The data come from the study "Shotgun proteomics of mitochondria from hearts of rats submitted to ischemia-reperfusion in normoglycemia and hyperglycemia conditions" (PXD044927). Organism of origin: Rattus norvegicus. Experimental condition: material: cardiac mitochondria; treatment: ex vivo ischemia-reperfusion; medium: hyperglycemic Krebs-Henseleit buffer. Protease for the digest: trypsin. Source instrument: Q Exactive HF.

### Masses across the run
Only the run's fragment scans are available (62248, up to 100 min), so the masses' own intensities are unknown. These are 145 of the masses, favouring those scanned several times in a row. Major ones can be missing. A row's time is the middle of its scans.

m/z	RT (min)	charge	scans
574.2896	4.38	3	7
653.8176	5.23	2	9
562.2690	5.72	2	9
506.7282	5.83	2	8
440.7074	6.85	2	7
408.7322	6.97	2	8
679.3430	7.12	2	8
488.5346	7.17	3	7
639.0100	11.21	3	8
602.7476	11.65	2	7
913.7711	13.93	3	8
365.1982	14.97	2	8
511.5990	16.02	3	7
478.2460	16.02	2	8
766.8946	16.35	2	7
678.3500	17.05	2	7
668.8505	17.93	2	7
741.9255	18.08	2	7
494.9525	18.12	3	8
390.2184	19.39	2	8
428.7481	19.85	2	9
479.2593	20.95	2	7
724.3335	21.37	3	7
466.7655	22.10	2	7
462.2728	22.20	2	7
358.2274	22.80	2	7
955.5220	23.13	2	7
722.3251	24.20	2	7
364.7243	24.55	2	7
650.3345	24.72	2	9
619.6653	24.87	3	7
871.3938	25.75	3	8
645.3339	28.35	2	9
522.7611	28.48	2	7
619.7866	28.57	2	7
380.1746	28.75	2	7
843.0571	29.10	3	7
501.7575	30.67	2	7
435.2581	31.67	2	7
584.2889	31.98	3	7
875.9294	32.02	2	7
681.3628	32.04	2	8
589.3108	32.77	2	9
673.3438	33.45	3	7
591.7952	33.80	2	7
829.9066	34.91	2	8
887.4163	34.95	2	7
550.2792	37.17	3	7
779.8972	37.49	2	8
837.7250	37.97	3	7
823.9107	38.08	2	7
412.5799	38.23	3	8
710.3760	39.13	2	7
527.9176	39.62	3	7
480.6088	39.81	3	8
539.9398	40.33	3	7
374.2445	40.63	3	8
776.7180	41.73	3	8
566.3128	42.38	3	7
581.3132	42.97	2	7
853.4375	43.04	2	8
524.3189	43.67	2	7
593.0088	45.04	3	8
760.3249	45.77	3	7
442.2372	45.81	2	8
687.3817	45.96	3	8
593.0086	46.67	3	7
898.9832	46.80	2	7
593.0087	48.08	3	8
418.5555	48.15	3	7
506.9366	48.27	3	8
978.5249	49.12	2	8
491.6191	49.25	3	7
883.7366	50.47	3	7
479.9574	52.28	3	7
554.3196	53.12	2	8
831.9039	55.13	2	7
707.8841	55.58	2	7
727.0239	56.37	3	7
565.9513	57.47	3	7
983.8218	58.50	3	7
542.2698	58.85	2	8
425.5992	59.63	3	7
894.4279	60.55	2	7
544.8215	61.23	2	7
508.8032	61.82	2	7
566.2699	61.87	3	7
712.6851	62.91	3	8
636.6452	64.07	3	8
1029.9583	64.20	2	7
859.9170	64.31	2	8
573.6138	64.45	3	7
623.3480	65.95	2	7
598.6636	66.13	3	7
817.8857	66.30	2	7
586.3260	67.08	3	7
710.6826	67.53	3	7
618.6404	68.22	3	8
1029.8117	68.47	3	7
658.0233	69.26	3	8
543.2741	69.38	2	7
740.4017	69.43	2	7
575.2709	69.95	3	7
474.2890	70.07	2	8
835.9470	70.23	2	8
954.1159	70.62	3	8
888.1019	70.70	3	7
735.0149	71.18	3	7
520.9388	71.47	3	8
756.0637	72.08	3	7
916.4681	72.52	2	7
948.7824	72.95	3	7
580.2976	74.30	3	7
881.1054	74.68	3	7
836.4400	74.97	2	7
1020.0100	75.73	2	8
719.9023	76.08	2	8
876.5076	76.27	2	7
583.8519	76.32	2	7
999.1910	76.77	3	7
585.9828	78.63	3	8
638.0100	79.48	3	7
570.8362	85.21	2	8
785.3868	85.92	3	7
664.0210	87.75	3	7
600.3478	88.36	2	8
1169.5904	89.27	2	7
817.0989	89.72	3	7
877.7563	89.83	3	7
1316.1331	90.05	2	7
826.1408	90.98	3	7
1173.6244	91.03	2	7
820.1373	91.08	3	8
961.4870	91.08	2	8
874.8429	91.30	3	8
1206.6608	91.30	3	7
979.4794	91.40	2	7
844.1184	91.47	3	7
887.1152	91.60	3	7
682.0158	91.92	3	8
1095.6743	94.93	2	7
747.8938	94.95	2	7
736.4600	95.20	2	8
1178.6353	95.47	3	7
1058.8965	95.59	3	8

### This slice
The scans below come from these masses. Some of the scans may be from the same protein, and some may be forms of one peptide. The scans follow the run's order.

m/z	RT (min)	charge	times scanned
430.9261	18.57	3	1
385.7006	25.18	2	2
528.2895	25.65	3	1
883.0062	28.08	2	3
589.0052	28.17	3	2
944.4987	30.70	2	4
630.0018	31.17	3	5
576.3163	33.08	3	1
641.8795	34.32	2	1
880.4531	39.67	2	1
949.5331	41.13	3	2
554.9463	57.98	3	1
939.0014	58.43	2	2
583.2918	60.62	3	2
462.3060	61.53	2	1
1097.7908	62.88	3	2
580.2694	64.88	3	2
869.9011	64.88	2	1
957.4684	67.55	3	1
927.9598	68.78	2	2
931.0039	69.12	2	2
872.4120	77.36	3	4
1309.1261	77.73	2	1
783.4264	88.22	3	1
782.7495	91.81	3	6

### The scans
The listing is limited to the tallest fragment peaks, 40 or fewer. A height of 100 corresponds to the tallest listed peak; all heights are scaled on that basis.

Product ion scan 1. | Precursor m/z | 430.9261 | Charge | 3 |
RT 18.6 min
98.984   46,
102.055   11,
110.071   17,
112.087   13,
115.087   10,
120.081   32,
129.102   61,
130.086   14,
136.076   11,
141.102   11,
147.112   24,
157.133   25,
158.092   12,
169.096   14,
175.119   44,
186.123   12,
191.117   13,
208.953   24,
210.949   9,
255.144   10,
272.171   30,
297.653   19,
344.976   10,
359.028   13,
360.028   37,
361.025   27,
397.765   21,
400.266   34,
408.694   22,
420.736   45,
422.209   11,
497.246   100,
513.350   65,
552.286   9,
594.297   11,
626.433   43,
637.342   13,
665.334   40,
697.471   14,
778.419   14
Shortlist:
1) RPGADPALLKPR (99%)
From: Translation initiation factor IF-2, mitochondrial (Mtif2, A0ABZ3NN93)
Interpreted peaks: {"y(1)": 175.119, "y(2)": 272.171, "y(3)": 400.266, "y(4)": 513.350, "y(5)": 626.433, "y(6)": 697.471, "y(7)(2+)": 397.765, "b(5)": 497.246, "b(6)": 594.297, "b(6)(2+)": 297.653, "b(7)": 665.334, "b(8)": 778.419, "y(1)-NH3": 158.092, "y(2)-NH3": 255.144, "a(7)": 637.342, "internal-PA-CO": 141.102, "internal-PA": 169.096, "immonium R-NH3": 112.087}

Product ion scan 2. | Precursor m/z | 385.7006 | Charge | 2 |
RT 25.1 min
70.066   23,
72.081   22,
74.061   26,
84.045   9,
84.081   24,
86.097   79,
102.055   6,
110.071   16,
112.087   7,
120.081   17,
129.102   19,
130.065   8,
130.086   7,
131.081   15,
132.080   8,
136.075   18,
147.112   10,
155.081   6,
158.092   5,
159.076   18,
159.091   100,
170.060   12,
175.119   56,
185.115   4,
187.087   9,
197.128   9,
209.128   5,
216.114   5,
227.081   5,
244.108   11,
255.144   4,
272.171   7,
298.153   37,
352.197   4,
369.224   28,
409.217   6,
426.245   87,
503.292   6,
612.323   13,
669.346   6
Shortlist:
1) TGWGPPR (99%)
From: Branched-chain-amino-acid aminotransferase, mitochondrial (Bcat2, O35854)
Interpreted peaks: {"y(1)": 175.119, "y(2)": 272.171, "y(3)": 369.224, "y(4)": 426.245, "y(5)": 612.323, "y(6)": 669.346, "b(2)": 159.076, "y(1)-NH3": 158.092, "y(2)-NH3": 255.144, "y(3)-NH3": 352.197, "y(4)-NH3": 409.217, "y(5)-NH3(2+)": 298.153, "a(1)": 74.061, "a(2)": 131.081, "internal-GP": 155.081, "internal-GW-CO": 216.114, "internal-GW": 244.108, "immonium P": 70.066, "immonium R-NH3": 112.087, "immonium W": 159.091}

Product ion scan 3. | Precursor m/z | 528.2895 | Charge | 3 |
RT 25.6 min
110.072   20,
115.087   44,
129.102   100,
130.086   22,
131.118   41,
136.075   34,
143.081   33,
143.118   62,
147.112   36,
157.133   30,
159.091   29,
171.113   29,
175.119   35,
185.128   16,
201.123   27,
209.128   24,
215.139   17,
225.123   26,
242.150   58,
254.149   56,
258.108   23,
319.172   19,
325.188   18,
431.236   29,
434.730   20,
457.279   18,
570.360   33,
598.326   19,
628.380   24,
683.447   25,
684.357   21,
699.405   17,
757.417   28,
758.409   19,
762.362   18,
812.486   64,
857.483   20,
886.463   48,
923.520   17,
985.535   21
Shortlist:
1) AADLQVQVTREPQK (90%)
From: Branched-chain-amino-acid aminotransferase, mitochondrial (Bcat2, O35854)
Interpreted peaks: {"y(1)": 147.112, "y(6)": 758.409, "y(7)": 857.483, "y(8)": 985.535, "b(2)": 143.081, "b(3)": 258.108, "b(6)": 598.326, "y(1)-H2O": 129.102, "y(1)-NH3": 130.086, "a(2)": 115.087}

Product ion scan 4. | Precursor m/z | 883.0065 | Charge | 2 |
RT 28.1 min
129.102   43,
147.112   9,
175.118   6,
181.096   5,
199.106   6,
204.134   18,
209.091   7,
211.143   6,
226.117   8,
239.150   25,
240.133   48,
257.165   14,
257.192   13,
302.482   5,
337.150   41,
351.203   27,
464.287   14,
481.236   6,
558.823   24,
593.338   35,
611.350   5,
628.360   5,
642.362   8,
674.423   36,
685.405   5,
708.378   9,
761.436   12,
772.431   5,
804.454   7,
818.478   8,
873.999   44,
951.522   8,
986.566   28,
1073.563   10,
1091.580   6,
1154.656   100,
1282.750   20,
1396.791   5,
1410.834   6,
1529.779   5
Shortlist:
1) EPQKKPAPSQPLLFGK (99%)
From: Branched-chain-amino-acid aminotransferase, mitochondrial (Bcat2, O35854)
Interpreted peaks: {"y(1)": 147.112, "y(2)": 204.134, "y(3)": 351.203, "y(4)": 464.287, "y(6)": 674.423, "y(9)": 986.566, "y(11)": 1154.656, "y(12)": 1282.750, "y(13)": 1410.834, "y(15)(2+)": 818.478, "b(5)": 611.350, "b(10)": 1091.580, "y(1)-H2O": 129.102, "b(2)-H2O": 209.091, "b(3)-H2O": 337.150, "b(5)-H2O": 593.338, "b(7)-H2O": 761.436, "b(10)-H2O": 1073.563, "b(12)-H2O(2+)": 642.362, "b(13)-H2O": 1396.791, "b(14)-H2O(2+)": 772.431, "a(2)": 199.106, "parent-H2O(2+)": 873.999, "internal-PL": 211.143, "internal-PQ": 226.117, "internal-PAPSQ": 481.236}

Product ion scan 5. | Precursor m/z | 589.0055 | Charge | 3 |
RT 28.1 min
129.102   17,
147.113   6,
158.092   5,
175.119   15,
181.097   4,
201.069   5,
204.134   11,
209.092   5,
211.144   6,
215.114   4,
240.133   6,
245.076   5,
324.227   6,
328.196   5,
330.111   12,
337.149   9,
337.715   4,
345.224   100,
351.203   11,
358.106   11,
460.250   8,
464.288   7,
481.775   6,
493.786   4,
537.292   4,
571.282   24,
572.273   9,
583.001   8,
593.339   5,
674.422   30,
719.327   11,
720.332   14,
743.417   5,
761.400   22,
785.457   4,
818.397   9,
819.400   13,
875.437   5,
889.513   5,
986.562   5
Same neutral mass as scan 4, in a different charge state and at about the same time. The peaks in common include scan 4's y(1), y(2), y(3), y(4), y(6) and y(9).
Shortlist:
1) EPQKKPAPSQPLLFGK (90%)
From: Branched-chain-amino-acid aminotransferase, mitochondrial (Bcat2, O35854)
Interpreted peaks: {"y(1)": 147.113, "y(2)": 204.134, "y(3)": 351.203, "y(4)": 464.288, "y(6)": 674.422, "y(6)(2+)": 337.715, "y(8)": 889.513, "y(9)": 986.562, "y(9)(2+)": 493.786, "y(1)-H2O": 129.102, "y(7)-NH3": 785.457, "b(2)-H2O": 209.092, "b(3)-H2O": 337.149, "b(5)-H2O": 593.339, "b(10)-H2O(2+)": 537.292, "parent-H2O(3+)": 583.001, "internal-PLL": 324.227}

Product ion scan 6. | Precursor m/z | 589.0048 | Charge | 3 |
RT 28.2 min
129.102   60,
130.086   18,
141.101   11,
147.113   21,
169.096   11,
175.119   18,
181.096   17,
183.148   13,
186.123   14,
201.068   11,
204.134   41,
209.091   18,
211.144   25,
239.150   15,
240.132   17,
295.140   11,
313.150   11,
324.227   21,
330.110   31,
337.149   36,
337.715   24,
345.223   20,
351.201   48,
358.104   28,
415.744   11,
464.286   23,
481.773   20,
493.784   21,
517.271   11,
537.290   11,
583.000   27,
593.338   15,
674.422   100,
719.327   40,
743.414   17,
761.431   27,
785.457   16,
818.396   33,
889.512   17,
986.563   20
The same precursor as scan 5 and at about the same time. Recurring here: that scan's y(2), y(3), y(4), y(6), y(6)(2+), y(8), y(9) and y(9)(2+).
Shortlist:
1) EPQKKPAPSQPLLFGK (90%)
From: Branched-chain-amino-acid aminotransferase, mitochondrial (Bcat2, O35854)
Interpreted peaks: {"y(1)": 147.113, "y(2)": 204.134, "y(3)": 351.201, "y(4)": 464.286, "y(6)": 674.422, "y(6)(2+)": 337.715, "y(8)": 889.512, "y(9)": 986.563, "y(9)(2+)": 493.784, "y(1)-H2O": 129.102, "y(1)-NH3": 130.086, "y(2)-H2O": 186.123, "y(7)-NH3": 785.457, "b(2)-H2O": 209.091, "b(3)-H2O": 337.149, "b(5)-H2O": 593.338, "b(7)-H2O": 761.431, "b(10)-H2O(2+)": 537.290, "parent-H2O(3+)": 583.000, "internal-PA-CO": 141.101, "internal-PA": 169.096, "internal-PL-CO": 183.148, "internal-PL": 211.144, "internal-PSQ-H2O": 295.140, "internal-PSQ": 313.150, "internal-PLL": 324.227}

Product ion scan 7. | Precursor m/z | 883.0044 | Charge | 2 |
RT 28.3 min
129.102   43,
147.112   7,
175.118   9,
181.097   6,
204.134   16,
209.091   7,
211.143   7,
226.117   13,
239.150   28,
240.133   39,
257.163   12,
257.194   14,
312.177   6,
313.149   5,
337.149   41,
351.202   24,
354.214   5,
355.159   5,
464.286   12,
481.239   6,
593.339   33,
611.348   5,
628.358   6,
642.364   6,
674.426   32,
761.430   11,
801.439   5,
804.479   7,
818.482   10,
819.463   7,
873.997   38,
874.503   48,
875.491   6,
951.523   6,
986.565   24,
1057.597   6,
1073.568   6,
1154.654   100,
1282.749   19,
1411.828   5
Same neutral mass as scan 5, in a different charge state and at about the same time. Shared peaks include scan 5's y(1), y(2), y(3), y(4), y(6) and y(9).
Shortlist:
1) EPQKKPAPSQPLLFGK (99%)
From: Branched-chain-amino-acid aminotransferase, mitochondrial (Bcat2, O35854)
Interpreted peaks: {"y(1)": 147.112, "y(2)": 204.134, "y(3)": 351.202, "y(4)": 464.286, "y(6)": 674.426, "y(9)": 986.565, "y(10)": 1057.597, "y(11)": 1154.654, "y(12)": 1282.749, "y(15)(2+)": 818.482, "b(3)": 355.159, "b(5)": 611.348, "y(1)-H2O": 129.102, "b(2)-H2O": 209.091, "b(3)-H2O": 337.149, "b(5)-H2O": 593.339, "b(7)-H2O": 761.430, "b(10)-H2O": 1073.568, "b(12)-H2O(2+)": 642.364, "b(15)-NH3(2+)": 801.439, "parent-H2O(2+)": 873.997, "internal-PL": 211.143, "internal-PQ": 226.117, "internal-KK": 257.194, "internal-PSQ": 313.149, "internal-PQK": 354.214, "internal-PAPSQ": 481.239, "parent-H2O(2+)+i": 874.503}

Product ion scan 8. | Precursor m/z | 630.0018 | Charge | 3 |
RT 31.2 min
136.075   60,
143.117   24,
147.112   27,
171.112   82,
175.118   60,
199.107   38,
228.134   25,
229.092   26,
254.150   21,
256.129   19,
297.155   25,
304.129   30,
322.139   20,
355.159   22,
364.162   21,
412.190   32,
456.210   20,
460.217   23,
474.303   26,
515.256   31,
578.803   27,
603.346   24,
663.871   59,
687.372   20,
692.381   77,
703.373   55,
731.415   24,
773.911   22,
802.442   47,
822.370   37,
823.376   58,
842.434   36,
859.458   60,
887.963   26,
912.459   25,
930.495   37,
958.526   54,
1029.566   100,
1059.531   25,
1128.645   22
Shortlist:
1) LGGNYGPTVAVQQEAQKK (99%)
From: Branched-chain-amino-acid aminotransferase, mitochondrial (Bcat2, O35854)
Interpreted peaks: {"y(1)": 147.112, "y(4)": 474.303, "y(5)": 603.346, "y(7)": 859.458, "y(8)": 958.526, "y(9)": 1029.566, "y(10)": 1128.645, "y(12)(2+)": 663.871, "y(13)(2+)": 692.381, "y(14)(2+)": 773.911, "y(17)(2+)": 887.963, "b(2)": 171.112, "b(3)": 228.134, "y(7)-NH3": 842.434, "b(10)-H2O": 912.459, "a(2)": 143.117, "internal-GGN": 229.092, "internal-GPT": 256.129, "immonium Y": 136.075}
Likely co-fragmented peptide: TPEQVTEIANR (2+), giving y(1) 175.118, b(2) 199.107, b(4) 456.210, y(6) 703.373, y(7) 802.442, y(8) 930.495

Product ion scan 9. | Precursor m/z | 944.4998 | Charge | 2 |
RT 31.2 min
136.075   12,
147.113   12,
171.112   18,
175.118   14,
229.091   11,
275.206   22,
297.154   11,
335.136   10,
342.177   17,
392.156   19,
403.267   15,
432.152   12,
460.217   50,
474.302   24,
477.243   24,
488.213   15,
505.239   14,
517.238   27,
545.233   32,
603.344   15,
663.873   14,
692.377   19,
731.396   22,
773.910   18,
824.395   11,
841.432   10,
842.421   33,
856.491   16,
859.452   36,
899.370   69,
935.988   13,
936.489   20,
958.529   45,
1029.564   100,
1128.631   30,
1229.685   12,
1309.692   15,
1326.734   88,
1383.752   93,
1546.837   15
The same neutral mass as scan 8, in a different charge state and at about the same time. Shared peaks include scan 8's y(5), y(7), y(8), y(9), y(10), y(12)(2+), y(13)(2+) and y(14)(2+).
Shortlist:
1) LGGNYGPTVAVQQEAQKK (99%)
From: Branched-chain-amino-acid aminotransferase, mitochondrial (Bcat2, O35854)
Interpreted peaks: {"y(1)": 147.113, "y(2)": 275.206, "y(3)": 403.267, "y(4)": 474.302, "y(5)": 603.344, "y(6)": 731.396, "y(7)": 859.452, "y(8)": 958.529, "y(9)": 1029.564, "y(10)": 1128.631, "y(11)": 1229.685, "y(12)": 1326.734, "y(12)(2+)": 663.873, "y(13)": 1383.752, "y(13)(2+)": 692.377, "y(14)": 1546.837, "y(14)(2+)": 773.910, "b(2)": 171.112, "b(4)": 342.177, "b(5)": 505.239, "y(7)-NH3": 842.421, "y(12)-NH3": 1309.692, "b(5)-NH3": 488.213, "b(6)-NH3": 545.233, "a(5)": 477.243, "parent-NH3(2+)": 935.988, "internal-GGN": 229.091, "internal-GNY": 335.136, "internal-GGNY": 392.156, "immonium Y": 136.075, "parent-NH3(2+)+i": 936.489}

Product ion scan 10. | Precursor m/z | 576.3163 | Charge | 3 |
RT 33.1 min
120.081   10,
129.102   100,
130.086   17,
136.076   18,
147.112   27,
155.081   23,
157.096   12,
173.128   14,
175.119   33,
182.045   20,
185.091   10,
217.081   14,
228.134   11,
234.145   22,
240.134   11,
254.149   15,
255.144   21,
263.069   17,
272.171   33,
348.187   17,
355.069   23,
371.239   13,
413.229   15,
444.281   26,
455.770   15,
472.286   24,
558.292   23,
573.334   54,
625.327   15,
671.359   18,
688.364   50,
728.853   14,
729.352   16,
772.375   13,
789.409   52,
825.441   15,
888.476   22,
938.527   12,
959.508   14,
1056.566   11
Shortlist:
1) KGEKDIPGLTDTTVPR (99%)
From: Small ribosomal subunit protein eS6 (Rps6, P62755)
Interpreted peaks: {"y(1)": 175.119, "y(2)": 272.171, "y(3)": 371.239, "y(4)": 472.286, "y(5)": 573.334, "y(6)": 688.364, "y(7)": 789.409, "y(9)": 959.508, "y(10)": 1056.566, "b(5)": 558.292, "b(8)": 825.441, "b(8)(2+)": 413.229, "b(9)": 938.527, "y(2)-NH3": 255.144, "y(4)-NH3(2+)": 228.134, "y(7)-NH3": 772.375, "internal-PG": 155.081, "internal-TD": 217.081}

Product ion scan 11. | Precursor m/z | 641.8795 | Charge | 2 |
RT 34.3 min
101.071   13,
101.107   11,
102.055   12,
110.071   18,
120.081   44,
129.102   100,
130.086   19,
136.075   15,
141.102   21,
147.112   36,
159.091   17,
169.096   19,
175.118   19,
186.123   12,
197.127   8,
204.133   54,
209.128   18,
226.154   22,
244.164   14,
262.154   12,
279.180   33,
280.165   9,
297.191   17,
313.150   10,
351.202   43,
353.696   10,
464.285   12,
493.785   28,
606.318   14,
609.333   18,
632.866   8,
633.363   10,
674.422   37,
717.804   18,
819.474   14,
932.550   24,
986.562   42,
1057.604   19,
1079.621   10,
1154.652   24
Against scan 6, this peptide measures about 482.25 Da lighter. The peaks in common include scan 6's y(1), y(2), y(3), y(4), y(6), y(9) and y(9)(2+).
Shortlist:
1) KPAPSQPLLFGK (99%)
From: Branched-chain-amino-acid aminotransferase, mitochondrial (Bcat2, O35854)
Interpreted peaks: {"y(1)": 147.112, "y(2)": 204.133, "y(3)": 351.202, "y(4)": 464.285, "y(6)": 674.422, "y(9)": 986.562, "y(9)(2+)": 493.785, "y(10)": 1057.604, "y(11)": 1154.652, "b(2)": 226.154, "b(3)": 297.191, "b(6)": 609.333, "b(7)(2+)": 353.696, "b(8)": 819.474, "b(9)": 932.550, "b(10)": 1079.621, "y(1)-H2O": 129.102, "y(1)-NH3": 130.086, "y(2)-H2O": 186.123, "b(2)-NH3": 209.128, "b(3)-H2O": 279.180, "b(3)-NH3": 280.165, "a(1)": 101.107, "parent-H2O(2+)": 632.866, "parent-NH3(2+)": 633.363, "internal-PA-CO": 141.102, "internal-PA": 169.096, "internal-PSQ": 313.150, "immonium Q": 101.071, "immonium F": 120.081}

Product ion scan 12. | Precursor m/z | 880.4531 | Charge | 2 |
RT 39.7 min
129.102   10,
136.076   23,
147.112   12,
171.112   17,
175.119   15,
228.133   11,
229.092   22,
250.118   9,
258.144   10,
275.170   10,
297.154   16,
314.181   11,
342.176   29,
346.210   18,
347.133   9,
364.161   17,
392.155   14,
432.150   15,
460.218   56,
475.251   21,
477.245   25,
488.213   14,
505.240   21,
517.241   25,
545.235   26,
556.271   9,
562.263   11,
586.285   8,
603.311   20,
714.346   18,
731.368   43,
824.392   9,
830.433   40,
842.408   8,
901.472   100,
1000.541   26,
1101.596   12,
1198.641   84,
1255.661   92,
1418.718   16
Against scan 8, this peptide measures about 128.09 Da lighter. Recurring here: that scan's b(2), b(3) and y(1). Moved by the same mass: scan 8's y(4) to 346.210 (y(3) here), y(5) to 475.251 (y(4) here), y(7) to 731.368 (y(6) here), y(8) to 830.433 (y(7) here), y(9) to 901.472 (y(8) here).
Shortlist:
1) LGGNYGPTVAVQQEAQK (99%)
From: Branched-chain-amino-acid aminotransferase, mitochondrial (Bcat2, O35854)
Interpreted peaks: {"y(1)": 147.112, "y(2)": 275.170, "y(3)": 346.210, "y(4)": 475.251, "y(5)": 603.311, "y(6)": 731.368, "y(7)": 830.433, "y(8)": 901.472, "y(9)": 1000.541, "y(10)": 1101.596, "y(11)": 1198.641, "y(12)": 1255.661, "y(13)": 1418.718, "b(2)": 171.112, "b(3)": 228.133, "b(4)": 342.176, "b(5)": 505.240, "b(6)": 562.263, "y(1)-H2O": 129.102, "y(2)-NH3": 258.144, "y(5)-NH3": 586.285, "y(6)-NH3": 714.346, "b(5)-NH3": 488.213, "b(6)-NH3": 545.235, "b(9)-NH3": 842.408, "a(4)": 314.181, "a(5)": 477.245, "internal-GGN": 229.092, "internal-GGNY": 392.155, "immonium Y": 136.076}

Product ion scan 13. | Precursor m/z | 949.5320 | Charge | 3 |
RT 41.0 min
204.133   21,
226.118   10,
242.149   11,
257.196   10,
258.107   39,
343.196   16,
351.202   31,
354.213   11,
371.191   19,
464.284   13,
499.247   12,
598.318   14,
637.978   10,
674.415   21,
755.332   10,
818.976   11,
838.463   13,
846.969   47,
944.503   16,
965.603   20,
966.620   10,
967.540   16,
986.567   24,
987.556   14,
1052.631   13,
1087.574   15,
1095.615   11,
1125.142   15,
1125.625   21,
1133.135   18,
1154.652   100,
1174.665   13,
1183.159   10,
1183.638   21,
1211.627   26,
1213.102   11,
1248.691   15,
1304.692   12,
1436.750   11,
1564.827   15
Compared with scan 4, the neutral mass is about 1081.58 Da heavier. The peaks in common include scan 4's y(2), y(3), y(4), y(6), y(9) and y(11).
Shortlist:
1) AADLQVQVTREPQKKPAPSQPLLFGK (99%)
From: Branched-chain-amino-acid aminotransferase, mitochondrial (Bcat2, O35854)
Interpreted peaks: {"y(2)": 204.133, "y(3)": 351.202, "y(4)": 464.284, "y(6)": 674.415, "y(9)": 986.567, "y(11)": 1154.652, "y(20)(2+)": 1125.142, "y(21)(2+)": 1174.665, "b(3)": 258.107, "b(4)": 371.191, "b(5)": 499.247, "b(6)": 598.318, "b(11)": 1211.627, "b(13)": 1436.750, "b(14)": 1564.827, "b(15)(2+)": 846.969, "b(23)(2+)": 1248.691, "b(15)-NH3(2+)": 838.463, "b(22)-H2O(2+)": 1183.159, "b(22)-NH3(2+)": 1183.638, "a(4)": 343.196, "internal-PQ": 226.118, "internal-LQ": 242.149, "internal-KK": 257.196, "internal-PQK": 354.213}

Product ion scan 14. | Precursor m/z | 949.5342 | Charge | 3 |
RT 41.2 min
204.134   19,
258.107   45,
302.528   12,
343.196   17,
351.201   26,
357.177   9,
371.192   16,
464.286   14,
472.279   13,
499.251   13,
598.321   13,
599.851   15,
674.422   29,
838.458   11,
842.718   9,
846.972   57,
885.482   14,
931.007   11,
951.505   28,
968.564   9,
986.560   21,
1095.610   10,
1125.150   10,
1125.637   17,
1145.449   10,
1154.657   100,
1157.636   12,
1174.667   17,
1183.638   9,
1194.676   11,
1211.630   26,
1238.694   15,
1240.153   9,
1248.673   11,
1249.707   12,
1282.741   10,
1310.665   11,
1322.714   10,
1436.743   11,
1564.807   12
The same precursor as scan 13 and at about the same time. Recurring here: scan 13's y(2), y(3), y(4), y(6), y(9), y(11), y(20)(2+) and y(21)(2+).
Shortlist:
1) AADLQVQVTREPQKKPAPSQPLLFGK (99%)
From: Branched-chain-amino-acid aminotransferase, mitochondrial (Bcat2, O35854)
Interpreted peaks: {"y(2)": 204.134, "y(3)": 351.201, "y(4)": 464.286, "y(6)": 674.422, "y(9)": 986.560, "y(11)": 1154.657, "y(12)": 1282.741, "y(20)(2+)": 1125.150, "y(21)(2+)": 1174.667, "y(22)(2+)": 1238.694, "b(3)": 258.107, "b(4)": 371.192, "b(5)": 499.251, "b(6)": 598.321, "b(11)": 1211.630, "b(13)": 1436.743, "b(15)(2+)": 846.972, "b(17)(2+)": 931.007, "y(9)-H2O": 968.564, "b(15)-NH3(2+)": 838.458, "b(22)-NH3(2+)": 1183.638, "a(4)": 343.196, "internal-DLQ": 357.177}

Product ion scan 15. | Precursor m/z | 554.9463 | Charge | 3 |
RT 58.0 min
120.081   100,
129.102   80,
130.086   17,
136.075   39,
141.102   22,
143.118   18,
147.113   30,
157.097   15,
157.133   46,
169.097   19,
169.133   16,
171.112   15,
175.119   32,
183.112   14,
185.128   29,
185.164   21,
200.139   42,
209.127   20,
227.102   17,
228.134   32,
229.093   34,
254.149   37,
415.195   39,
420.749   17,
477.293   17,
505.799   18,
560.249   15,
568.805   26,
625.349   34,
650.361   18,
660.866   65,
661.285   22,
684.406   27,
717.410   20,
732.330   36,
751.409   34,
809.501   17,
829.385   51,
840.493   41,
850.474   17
Shortlist:
1) MKLNISFPATGC[+125.0477]QK (90%)
From: Small ribosomal subunit protein eS6 (Rps6, P62755)
Interpreted peaks: {"y(1)": 147.113, "y(4)": 560.249, "y(6)": 732.330, "y(7)": 829.385, "y(7)(2+)": 415.195, "y(1)-H2O": 129.102, "y(1)-NH3": 130.086, "immonium F": 120.081}

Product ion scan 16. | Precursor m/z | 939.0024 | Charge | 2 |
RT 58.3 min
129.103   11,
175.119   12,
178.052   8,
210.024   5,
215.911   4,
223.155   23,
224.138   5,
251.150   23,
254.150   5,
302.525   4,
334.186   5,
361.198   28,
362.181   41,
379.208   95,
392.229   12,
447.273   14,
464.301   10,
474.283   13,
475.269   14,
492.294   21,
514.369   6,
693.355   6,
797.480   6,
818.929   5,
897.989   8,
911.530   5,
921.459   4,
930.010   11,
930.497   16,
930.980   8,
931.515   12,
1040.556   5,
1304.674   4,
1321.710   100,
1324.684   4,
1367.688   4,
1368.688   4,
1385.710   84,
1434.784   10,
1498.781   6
Shortlist:
1) QLHIPTM[+15.9949]ENGPELILR (90%)
From: Branched-chain-amino-acid aminotransferase, mitochondrial (Bcat2, O35854)
Interpreted peaks: {"y(1)": 175.119, "y(4)": 514.369, "y(7)": 797.480, "y(8)": 911.530, "y(9)": 1040.556, "y(12)": 1385.710, "y(12)(2+)": 693.355, "y(13)": 1498.781, "b(3)": 379.208, "b(4)": 492.294, "y(12)-CH4SO": 1321.710, "y(12)-H2O": 1367.688, "y(12)-NH3": 1368.688, "y(13)-CH4SO": 1434.784, "b(2)-H2O": 224.138, "b(3)-H2O": 361.198, "b(3)-NH3": 362.181, "b(4)-H2O": 474.283, "b(4)-NH3": 475.269, "parent-H2O(2+)": 930.010, "parent-NH3(2+)": 930.497, "internal-LH-CO": 223.155, "internal-LH": 251.150}

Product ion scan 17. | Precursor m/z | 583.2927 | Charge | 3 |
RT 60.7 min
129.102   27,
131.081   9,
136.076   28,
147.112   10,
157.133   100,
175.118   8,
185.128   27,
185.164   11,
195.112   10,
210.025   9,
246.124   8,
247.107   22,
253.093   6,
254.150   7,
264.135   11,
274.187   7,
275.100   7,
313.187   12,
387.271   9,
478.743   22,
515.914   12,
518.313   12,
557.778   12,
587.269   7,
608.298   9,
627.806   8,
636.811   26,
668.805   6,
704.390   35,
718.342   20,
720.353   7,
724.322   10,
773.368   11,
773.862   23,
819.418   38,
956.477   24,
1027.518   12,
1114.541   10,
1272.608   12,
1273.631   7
Shortlist:
1) AIQYGTSAHDWMLRV (99%)
From: Branched-chain-amino-acid aminotransferase, mitochondrial (Bcat2, O35854)
Interpreted peaks: {"y(2)": 274.187, "y(3)": 387.271, "y(4)": 518.313, "y(5)": 704.390, "y(6)": 819.418, "y(7)": 956.477, "y(7)(2+)": 478.743, "y(8)": 1027.518, "y(9)": 1114.541, "y(9)(2+)": 557.778, "y(10)(2+)": 608.298, "y(11)": 1272.608, "y(11)(2+)": 636.811, "y(12)(2+)": 718.342, "b(2)": 185.128, "b(3)": 313.187, "y(11)-H2O(2+)": 627.806, "y(13)-H2O(2+)": 773.368, "y(13)-NH3(2+)": 773.862, "a(2)": 157.133, "internal-HD": 253.093, "immonium Y": 136.076}

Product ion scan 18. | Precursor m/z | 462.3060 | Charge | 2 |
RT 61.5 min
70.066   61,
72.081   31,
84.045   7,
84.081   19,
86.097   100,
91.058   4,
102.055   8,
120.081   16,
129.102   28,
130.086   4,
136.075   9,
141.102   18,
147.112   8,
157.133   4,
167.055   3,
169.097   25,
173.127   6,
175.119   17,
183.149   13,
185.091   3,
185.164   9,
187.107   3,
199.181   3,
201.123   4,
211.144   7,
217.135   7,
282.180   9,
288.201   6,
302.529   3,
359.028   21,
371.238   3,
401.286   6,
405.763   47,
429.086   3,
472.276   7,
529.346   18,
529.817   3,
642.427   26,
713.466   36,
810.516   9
Shortlist:
1) LPALQILR (99%)
From: Small ribosomal subunit protein mS39 (Ptcd3, A0A8I6ANU2)
Interpreted peaks: {"y(1)": 175.119, "y(2)": 288.201, "y(3)": 401.286, "y(4)": 529.346, "y(5)": 642.427, "y(6)": 713.466, "y(7)": 810.516, "y(7)(2+)": 405.763, "b(2)": 211.144, "b(3)": 282.180, "a(2)": 183.149, "internal-PA-CO": 141.102, "internal-PA": 169.097, "immonium P": 70.066, "immonium Q-NH3": 84.045, "immonium L/I": 86.097}

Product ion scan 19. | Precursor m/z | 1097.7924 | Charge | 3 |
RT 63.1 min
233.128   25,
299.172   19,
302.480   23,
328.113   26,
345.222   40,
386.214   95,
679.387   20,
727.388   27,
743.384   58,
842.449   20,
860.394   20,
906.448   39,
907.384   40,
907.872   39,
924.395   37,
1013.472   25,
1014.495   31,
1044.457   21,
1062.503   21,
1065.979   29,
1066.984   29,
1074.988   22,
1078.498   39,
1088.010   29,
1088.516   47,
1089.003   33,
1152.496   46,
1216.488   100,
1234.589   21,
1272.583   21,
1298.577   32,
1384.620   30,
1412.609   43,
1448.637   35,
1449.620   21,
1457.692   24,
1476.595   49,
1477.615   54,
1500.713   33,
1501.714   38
Shortlist: no peptide assigned

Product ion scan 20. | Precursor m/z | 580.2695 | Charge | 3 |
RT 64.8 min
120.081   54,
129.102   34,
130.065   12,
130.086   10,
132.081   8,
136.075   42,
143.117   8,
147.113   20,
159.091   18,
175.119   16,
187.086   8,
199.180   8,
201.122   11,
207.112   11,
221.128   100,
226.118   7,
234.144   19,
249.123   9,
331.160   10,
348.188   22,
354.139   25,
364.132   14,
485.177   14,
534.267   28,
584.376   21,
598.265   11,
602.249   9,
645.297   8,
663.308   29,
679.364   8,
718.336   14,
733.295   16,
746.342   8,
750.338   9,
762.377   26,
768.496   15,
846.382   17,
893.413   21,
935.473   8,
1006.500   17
Shortlist:
1) TFTDHMLMVEWNSK (99%)
From: Branched-chain-amino-acid aminotransferase, mitochondrial (Bcat2, O35854)
Interpreted peaks: {"y(1)": 147.113, "y(2)": 234.144, "y(3)": 348.188, "y(4)": 534.267, "y(5)": 663.308, "y(6)": 762.377, "y(7)": 893.413, "y(8)": 1006.500, "b(2)": 249.123, "b(5)": 602.249, "b(6)": 733.295, "b(7)": 846.382, "y(1)-H2O": 129.102, "y(1)-NH3": 130.086, "y(3)-NH3": 331.160, "y(5)-H2O": 645.297, "a(2)": 221.128, "internal-TDH": 354.139, "internal-TDHM": 485.177, "immonium F": 120.081, "immonium W": 159.091}

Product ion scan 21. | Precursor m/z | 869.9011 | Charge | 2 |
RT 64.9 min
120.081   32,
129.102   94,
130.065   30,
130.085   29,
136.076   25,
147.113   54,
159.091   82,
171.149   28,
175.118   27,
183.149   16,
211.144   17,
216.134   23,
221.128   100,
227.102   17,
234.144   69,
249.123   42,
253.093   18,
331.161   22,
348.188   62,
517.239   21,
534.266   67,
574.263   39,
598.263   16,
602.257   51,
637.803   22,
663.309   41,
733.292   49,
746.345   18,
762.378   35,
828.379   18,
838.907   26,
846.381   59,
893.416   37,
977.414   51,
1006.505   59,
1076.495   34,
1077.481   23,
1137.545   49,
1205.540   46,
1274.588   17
The same neutral mass as scan 20, in a different charge state and at about the same time. Shared peaks include that scan's y(1), y(2), y(3), y(4), y(5), y(6), y(7) and y(8).
Shortlist:
1) TFTDHMLMVEWNSK (99%)
From: Branched-chain-amino-acid aminotransferase, mitochondrial (Bcat2, O35854)
Interpreted peaks: {"y(1)": 147.113, "y(2)": 234.144, "y(3)": 348.188, "y(4)": 534.266, "y(5)": 663.309, "y(6)": 762.378, "y(7)": 893.416, "y(8)": 1006.505, "y(9)": 1137.545, "y(10)": 1274.588, "y(10)(2+)": 637.803, "b(2)": 249.123, "b(5)": 602.257, "b(6)": 733.292, "b(7)": 846.381, "b(8)": 977.414, "b(9)": 1076.495, "b(10)": 1205.540, "y(1)-H2O": 129.102, "y(1)-NH3": 130.085, "y(2)-H2O": 216.134, "y(3)-NH3": 331.161, "y(4)-NH3": 517.239, "b(7)-H2O": 828.379, "a(2)": 221.128, "a(5)": 574.263, "internal-DH": 253.093, "immonium F": 120.081, "immonium W": 159.091}

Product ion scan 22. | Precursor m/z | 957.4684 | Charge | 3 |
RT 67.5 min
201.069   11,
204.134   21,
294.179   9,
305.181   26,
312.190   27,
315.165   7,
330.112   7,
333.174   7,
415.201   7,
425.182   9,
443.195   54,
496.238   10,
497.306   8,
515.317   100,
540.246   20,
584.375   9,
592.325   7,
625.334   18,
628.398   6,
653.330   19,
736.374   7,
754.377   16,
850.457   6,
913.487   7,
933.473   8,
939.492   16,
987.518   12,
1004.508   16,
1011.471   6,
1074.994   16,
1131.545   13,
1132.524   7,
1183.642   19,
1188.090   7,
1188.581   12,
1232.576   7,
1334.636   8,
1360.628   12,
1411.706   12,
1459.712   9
Shortlist:
1) VREVFGSGTAC[+125.0477]QVC[+125.0477]PVHQILYEGK (99%)
From: Branched-chain-amino-acid aminotransferase, mitochondrial (Bcat2, O35854)
Interpreted peaks: {"y(2)": 204.134, "y(3)": 333.174, "y(4)": 496.238, "y(7)": 850.457, "y(8)": 987.518, "y(10)": 1183.642, "y(10)(2+)": 592.325, "y(11)": 1411.706, "b(9)": 933.473, "b(10)": 1004.508, "b(11)": 1232.576, "b(12)": 1360.628, "b(13)": 1459.712, "b(18)(2+)": 1074.994, "b(19)(2+)": 1131.545, "b(20)(2+)": 1188.090, "y(3)-H2O": 315.165, "y(16)-NH3(2+)": 1011.471, "internal-VC[+125.0477]P": 425.182}

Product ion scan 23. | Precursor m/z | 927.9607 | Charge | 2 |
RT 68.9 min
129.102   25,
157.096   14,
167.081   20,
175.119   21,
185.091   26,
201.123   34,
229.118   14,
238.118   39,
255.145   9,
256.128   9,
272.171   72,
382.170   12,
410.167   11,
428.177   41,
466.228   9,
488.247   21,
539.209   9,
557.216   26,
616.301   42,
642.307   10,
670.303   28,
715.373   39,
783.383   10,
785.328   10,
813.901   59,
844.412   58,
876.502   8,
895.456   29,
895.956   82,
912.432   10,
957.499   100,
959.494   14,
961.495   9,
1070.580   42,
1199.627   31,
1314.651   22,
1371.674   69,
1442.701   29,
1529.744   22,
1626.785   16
Shortlist:
1) DLPSAGDEILEVQSEPR (99%)
From: Translation initiation factor IF-2, mitochondrial (Mtif2, A0ABZ3NN93)
Interpreted peaks: {"y(1)": 175.119, "y(2)": 272.171, "y(4)": 488.247, "y(5)": 616.301, "y(6)": 715.373, "y(7)": 844.412, "y(8)": 957.499, "y(9)": 1070.580, "y(10)": 1199.627, "y(11)": 1314.651, "y(12)": 1371.674, "y(13)": 1442.701, "y(14)": 1529.744, "y(15)": 1626.785, "y(15)(2+)": 813.901, "b(2)": 229.118, "b(8)": 785.328, "y(2)-NH3": 255.145, "b(5)-H2O": 466.228, "a(2)": 201.123, "internal-PS-CO": 157.096, "internal-PS-H2O": 167.081, "internal-PS": 185.091, "internal-PSA-H2O": 238.118, "internal-PSA": 256.128, "internal-PSAGD": 428.177, "internal-PSAGDE": 557.216}

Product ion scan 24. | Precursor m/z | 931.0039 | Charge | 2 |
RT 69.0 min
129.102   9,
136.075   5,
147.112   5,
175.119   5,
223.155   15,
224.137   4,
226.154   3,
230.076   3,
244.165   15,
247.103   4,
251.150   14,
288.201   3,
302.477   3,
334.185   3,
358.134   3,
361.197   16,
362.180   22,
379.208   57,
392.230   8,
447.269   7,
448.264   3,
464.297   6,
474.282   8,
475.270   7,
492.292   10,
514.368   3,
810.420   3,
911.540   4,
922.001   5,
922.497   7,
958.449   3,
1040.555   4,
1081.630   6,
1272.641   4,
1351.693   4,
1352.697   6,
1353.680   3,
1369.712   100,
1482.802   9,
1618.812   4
Compared with scan 16, this peptide measures about 16.00 Da lighter. Recurring here: scan 16's b(3), b(4), y(1), y(4), y(8) and y(9). Shifted by that mass: that scan's y(12) to 1369.712, y(13) to 1482.802.
Shortlist:
1) QLHIPTMENGPELILR (99%)
From: Branched-chain-amino-acid aminotransferase, mitochondrial (Bcat2, O35854)
Interpreted peaks: {"y(1)": 175.119, "y(2)": 288.201, "y(4)": 514.368, "y(8)": 911.540, "y(9)": 1040.555, "y(11)": 1272.641, "y(12)": 1369.712, "y(13)": 1482.802, "y(14)(2+)": 810.420, "b(3)": 379.208, "b(4)": 492.292, "y(8)-H2O(2+)": 447.269, "y(12)-H2O": 1351.693, "y(12)-NH3": 1352.697, "b(2)-H2O": 224.137, "b(3)-H2O": 361.197, "b(3)-NH3": 362.180, "b(4)-H2O": 474.282, "b(4)-NH3": 475.270, "a(4)": 464.297, "parent-H2O(2+)": 922.001, "parent-NH3(2+)": 922.497, "internal-LH-CO": 223.155, "internal-LH": 251.150}

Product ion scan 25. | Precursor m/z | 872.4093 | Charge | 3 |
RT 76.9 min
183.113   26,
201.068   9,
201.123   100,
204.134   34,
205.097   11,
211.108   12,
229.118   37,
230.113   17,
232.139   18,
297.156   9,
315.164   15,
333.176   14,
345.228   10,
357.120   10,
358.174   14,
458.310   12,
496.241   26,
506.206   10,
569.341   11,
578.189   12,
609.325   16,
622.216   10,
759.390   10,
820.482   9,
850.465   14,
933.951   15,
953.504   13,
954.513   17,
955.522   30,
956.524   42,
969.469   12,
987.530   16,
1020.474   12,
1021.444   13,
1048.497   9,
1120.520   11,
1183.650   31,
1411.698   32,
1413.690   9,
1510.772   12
Compared with scan 22, the neutral mass is about 255.18 Da lighter. Recurring here: scan 22's y(2), y(3), y(4), y(7), y(8), y(10) and y(11).
Shortlist:
1) EVFGSGTAC[+125.0477]QVC[+125.0477]PVHQILYEGK (90%)
From: Branched-chain-amino-acid aminotransferase, mitochondrial (Bcat2, O35854)
Interpreted peaks: {"y(2)": 204.134, "y(3)": 333.176, "y(4)": 496.241, "y(5)": 609.325, "y(7)": 850.465, "y(8)": 987.530, "y(10)": 1183.650, "y(11)": 1411.698, "y(12)": 1510.772, "y(14)(2+)": 933.951, "y(15)(2+)": 969.469, "y(17)(2+)": 1048.497, "y(19)(2+)": 1120.520, "b(2)": 229.118, "y(3)-H2O": 315.164, "b(2)-H2O": 211.108, "b(3)-H2O": 358.174, "a(2)": 201.123, "internal-FG": 205.097, "internal-GTA": 230.113, "internal-C[+125.0477]Q": 357.120}

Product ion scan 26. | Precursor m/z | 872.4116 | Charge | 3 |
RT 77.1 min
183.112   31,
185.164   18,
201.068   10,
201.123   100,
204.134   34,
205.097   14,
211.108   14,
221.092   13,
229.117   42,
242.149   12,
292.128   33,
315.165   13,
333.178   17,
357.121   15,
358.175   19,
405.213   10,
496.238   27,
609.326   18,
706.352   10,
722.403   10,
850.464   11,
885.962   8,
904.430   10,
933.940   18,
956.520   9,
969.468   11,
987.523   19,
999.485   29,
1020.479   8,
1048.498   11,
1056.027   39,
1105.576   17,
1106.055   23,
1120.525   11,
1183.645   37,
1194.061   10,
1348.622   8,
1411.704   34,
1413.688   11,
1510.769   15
The same precursor as scan 25 and at about the same time. Recurring here: scan 25's y(8), y(10), y(11), y(12), y(14)(2+), y(15)(2+), y(17)(2+) and y(19)(2+).
Shortlist:
1) EVFGSGTAC[+125.0477]QVC[+125.0477]PVHQILYEGK (99%)
From: Branched-chain-amino-acid aminotransferase, mitochondrial (Bcat2, O35854)
Interpreted peaks: {"y(2)": 204.134, "y(3)": 333.178, "y(4)": 496.238, "y(5)": 609.326, "y(6)": 722.403, "y(7)": 850.464, "y(8)": 987.523, "y(10)": 1183.645, "y(11)": 1411.704, "y(11)(2+)": 706.352, "y(12)": 1510.769, "y(14)(2+)": 933.940, "y(15)(2+)": 969.468, "y(17)(2+)": 1048.498, "y(19)(2+)": 1120.525, "y(20)(2+)": 1194.061, "b(2)": 229.117, "y(3)-H2O": 315.165, "b(2)-H2O": 211.108, "b(3)-H2O": 358.175, "a(2)": 201.123, "internal-FG": 205.097, "internal-QI": 242.149, "internal-FGS": 292.128, "internal-C[+125.0477]Q": 357.121}

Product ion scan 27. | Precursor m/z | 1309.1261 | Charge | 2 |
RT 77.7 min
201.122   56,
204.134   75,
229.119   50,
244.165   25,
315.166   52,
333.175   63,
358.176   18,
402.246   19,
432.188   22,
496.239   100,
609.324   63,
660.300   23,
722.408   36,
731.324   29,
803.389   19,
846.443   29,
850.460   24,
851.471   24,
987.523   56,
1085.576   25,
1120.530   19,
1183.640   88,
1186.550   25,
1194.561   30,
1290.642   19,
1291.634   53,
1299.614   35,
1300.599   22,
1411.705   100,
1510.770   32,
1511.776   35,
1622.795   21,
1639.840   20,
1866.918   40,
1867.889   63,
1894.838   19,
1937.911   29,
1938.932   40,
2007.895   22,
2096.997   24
Shortlist:
1) EVFGSGTAC[+125.0477]QVC[+125.0477]PVHQILYEGK as its M+2 isotope (80%)
2) EVFGSGTAC[+125.0477]Q[+0.9840]VC[+125.0477]PVHQILYEGK as its M+1 isotope (15%)
The extra dalton could be deamidation or an isotope peak.
From: Branched-chain-amino-acid aminotransferase, mitochondrial (Bcat2, O35854)
Interpreted peaks for the leading candidate: {"y(2)": 204.134, "y(3)": 333.175, "y(4)": 496.239, "y(5)": 609.324, "y(6)": 722.408, "y(7)": 850.460, "y(8)": 987.523, "y(10)": 1183.640, "y(11)": 1411.705, "y(12)": 1510.770, "y(14)": 1866.918, "y(15)": 1937.911, "y(19)(2+)": 1120.530, "b(2)": 229.119, "y(3)-H2O": 315.166, "b(3)-H2O": 358.176, "b(7)-H2O": 660.300, "b(8)-H2O": 731.324, "a(2)": 201.122, "parent-NH3(2+)": 1299.614, "y(12)+i": 1511.776}

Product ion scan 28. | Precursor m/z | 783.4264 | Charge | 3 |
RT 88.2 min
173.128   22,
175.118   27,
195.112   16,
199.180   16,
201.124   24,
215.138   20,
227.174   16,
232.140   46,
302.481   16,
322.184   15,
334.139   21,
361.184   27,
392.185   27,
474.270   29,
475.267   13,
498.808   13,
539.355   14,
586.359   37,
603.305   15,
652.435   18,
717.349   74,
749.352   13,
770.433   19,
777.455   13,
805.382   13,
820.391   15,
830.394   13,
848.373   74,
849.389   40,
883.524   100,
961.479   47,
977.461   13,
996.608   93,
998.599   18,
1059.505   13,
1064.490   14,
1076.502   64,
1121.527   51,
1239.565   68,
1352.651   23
Shortlist:
1) GSSIKIPSLIIYDIMNELEGR (99%)
From: Small ribosomal subunit protein mS39 (Ptcd3, A0A8I6ANU2)
Interpreted peaks: {"y(1)": 175.118, "y(2)": 232.140, "y(3)": 361.184, "y(4)": 474.270, "y(5)": 603.305, "y(6)": 717.349, "y(8)": 961.479, "y(9)": 1076.502, "y(10)": 1239.565, "y(11)": 1352.651, "b(6)": 586.359, "b(8)": 770.433, "b(9)": 883.524, "b(10)": 996.608, "b(10)(2+)": 498.808, "internal-SI-CO": 173.128, "internal-LI-CO": 199.180, "internal-SI": 201.124, "internal-LI": 227.174, "internal-IYD": 392.185}

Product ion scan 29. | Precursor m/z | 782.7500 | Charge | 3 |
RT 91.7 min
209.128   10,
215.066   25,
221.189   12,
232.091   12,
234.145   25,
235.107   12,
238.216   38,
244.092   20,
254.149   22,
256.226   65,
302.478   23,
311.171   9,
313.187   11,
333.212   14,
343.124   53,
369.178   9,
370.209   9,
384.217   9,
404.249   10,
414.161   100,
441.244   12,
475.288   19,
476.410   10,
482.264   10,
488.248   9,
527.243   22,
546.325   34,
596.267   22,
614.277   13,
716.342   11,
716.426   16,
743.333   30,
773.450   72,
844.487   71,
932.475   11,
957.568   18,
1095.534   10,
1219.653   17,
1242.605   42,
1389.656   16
Shortlist: none found

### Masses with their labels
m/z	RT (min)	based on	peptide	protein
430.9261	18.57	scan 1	RPGADPALLKPR	Mtif2
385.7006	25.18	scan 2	TGWGPPR	Bcat2
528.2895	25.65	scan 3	AADLQVQVTREPQK	Bcat2
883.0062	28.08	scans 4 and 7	EPQKKPAPSQPLLFGK	Bcat2
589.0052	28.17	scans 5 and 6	EPQKKPAPSQPLLFGK	Bcat2
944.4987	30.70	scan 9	LGGNYGPTVAVQQEAQKK	Bcat2
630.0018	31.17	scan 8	LGGNYGPTVAVQQEAQKK	Bcat2
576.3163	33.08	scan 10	KGEKDIPGLTDTTVPR	Rps6
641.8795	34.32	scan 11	KPAPSQPLLFGK	Bcat2
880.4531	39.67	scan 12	LGGNYGPTVAVQQEAQK	Bcat2
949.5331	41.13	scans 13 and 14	AADLQVQVTREPQKKPAPSQPLLFGK	Bcat2
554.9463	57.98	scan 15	MKLNISFPATGC[+125.0477]QK	Rps6
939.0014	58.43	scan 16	QLHIPTM[+15.9949]ENGPELILR	Bcat2
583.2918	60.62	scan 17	AIQYGTSAHDWMLRV	Bcat2
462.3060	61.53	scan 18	LPALQILR	Ptcd3
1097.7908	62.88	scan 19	no label	-
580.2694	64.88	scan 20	TFTDHMLMVEWNSK	Bcat2
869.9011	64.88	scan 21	TFTDHMLMVEWNSK	Bcat2
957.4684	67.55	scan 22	VREVFGSGTAC[+125.0477]QVC[+125.0477]PVHQILYEGK	Bcat2
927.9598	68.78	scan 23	DLPSAGDEILEVQSEPR	Mtif2
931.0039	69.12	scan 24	QLHIPTMENGPELILR	Bcat2
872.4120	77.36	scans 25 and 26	EVFGSGTAC[+125.0477]QVC[+125.0477]PVHQILYEGK	Bcat2
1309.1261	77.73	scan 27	EVFGSGTAC[+125.0477]QVC[+125.0477]PVHQILYEGK as its M+2 isotope (uncertain)	Bcat2
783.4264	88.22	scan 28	GSSIKIPSLIIYDIMNELEGR	Ptcd3
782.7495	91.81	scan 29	no label	-

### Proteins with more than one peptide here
- Scans 1 and 23: 2 peptides of Translation initiation factor IF-2, mitochondrial (Mtif2, A0ABZ3NN93). These scans cover residues 171-182 and 426-442 of its 730 residues.
- Scans 2, 3, 4, 5, 6, 7, 8, 9, 11, 12, 13, 14, 16, 17, 20, 21, 22, 24, 25, 26 and 27: 12 peptides of Branched-chain-amino-acid aminotransferase, mitochondrial (Bcat2, O35854). These scans cover residues 34-80, 231-248, 333-372 and 379-393 of its 393 residues.
- Scans 10 and 15: 2 peptides of Small ribosomal subunit protein eS6 (Rps6, P62755). These scans cover residues 1-14 and 116-131 of its 249 residues.
- Scans 18 and 28: 2 peptides of Small ribosomal subunit protein mS39 (Ptcd3, A0A8I6ANU2). These scans cover residues 374-381 and 406-426 of its 747 residues.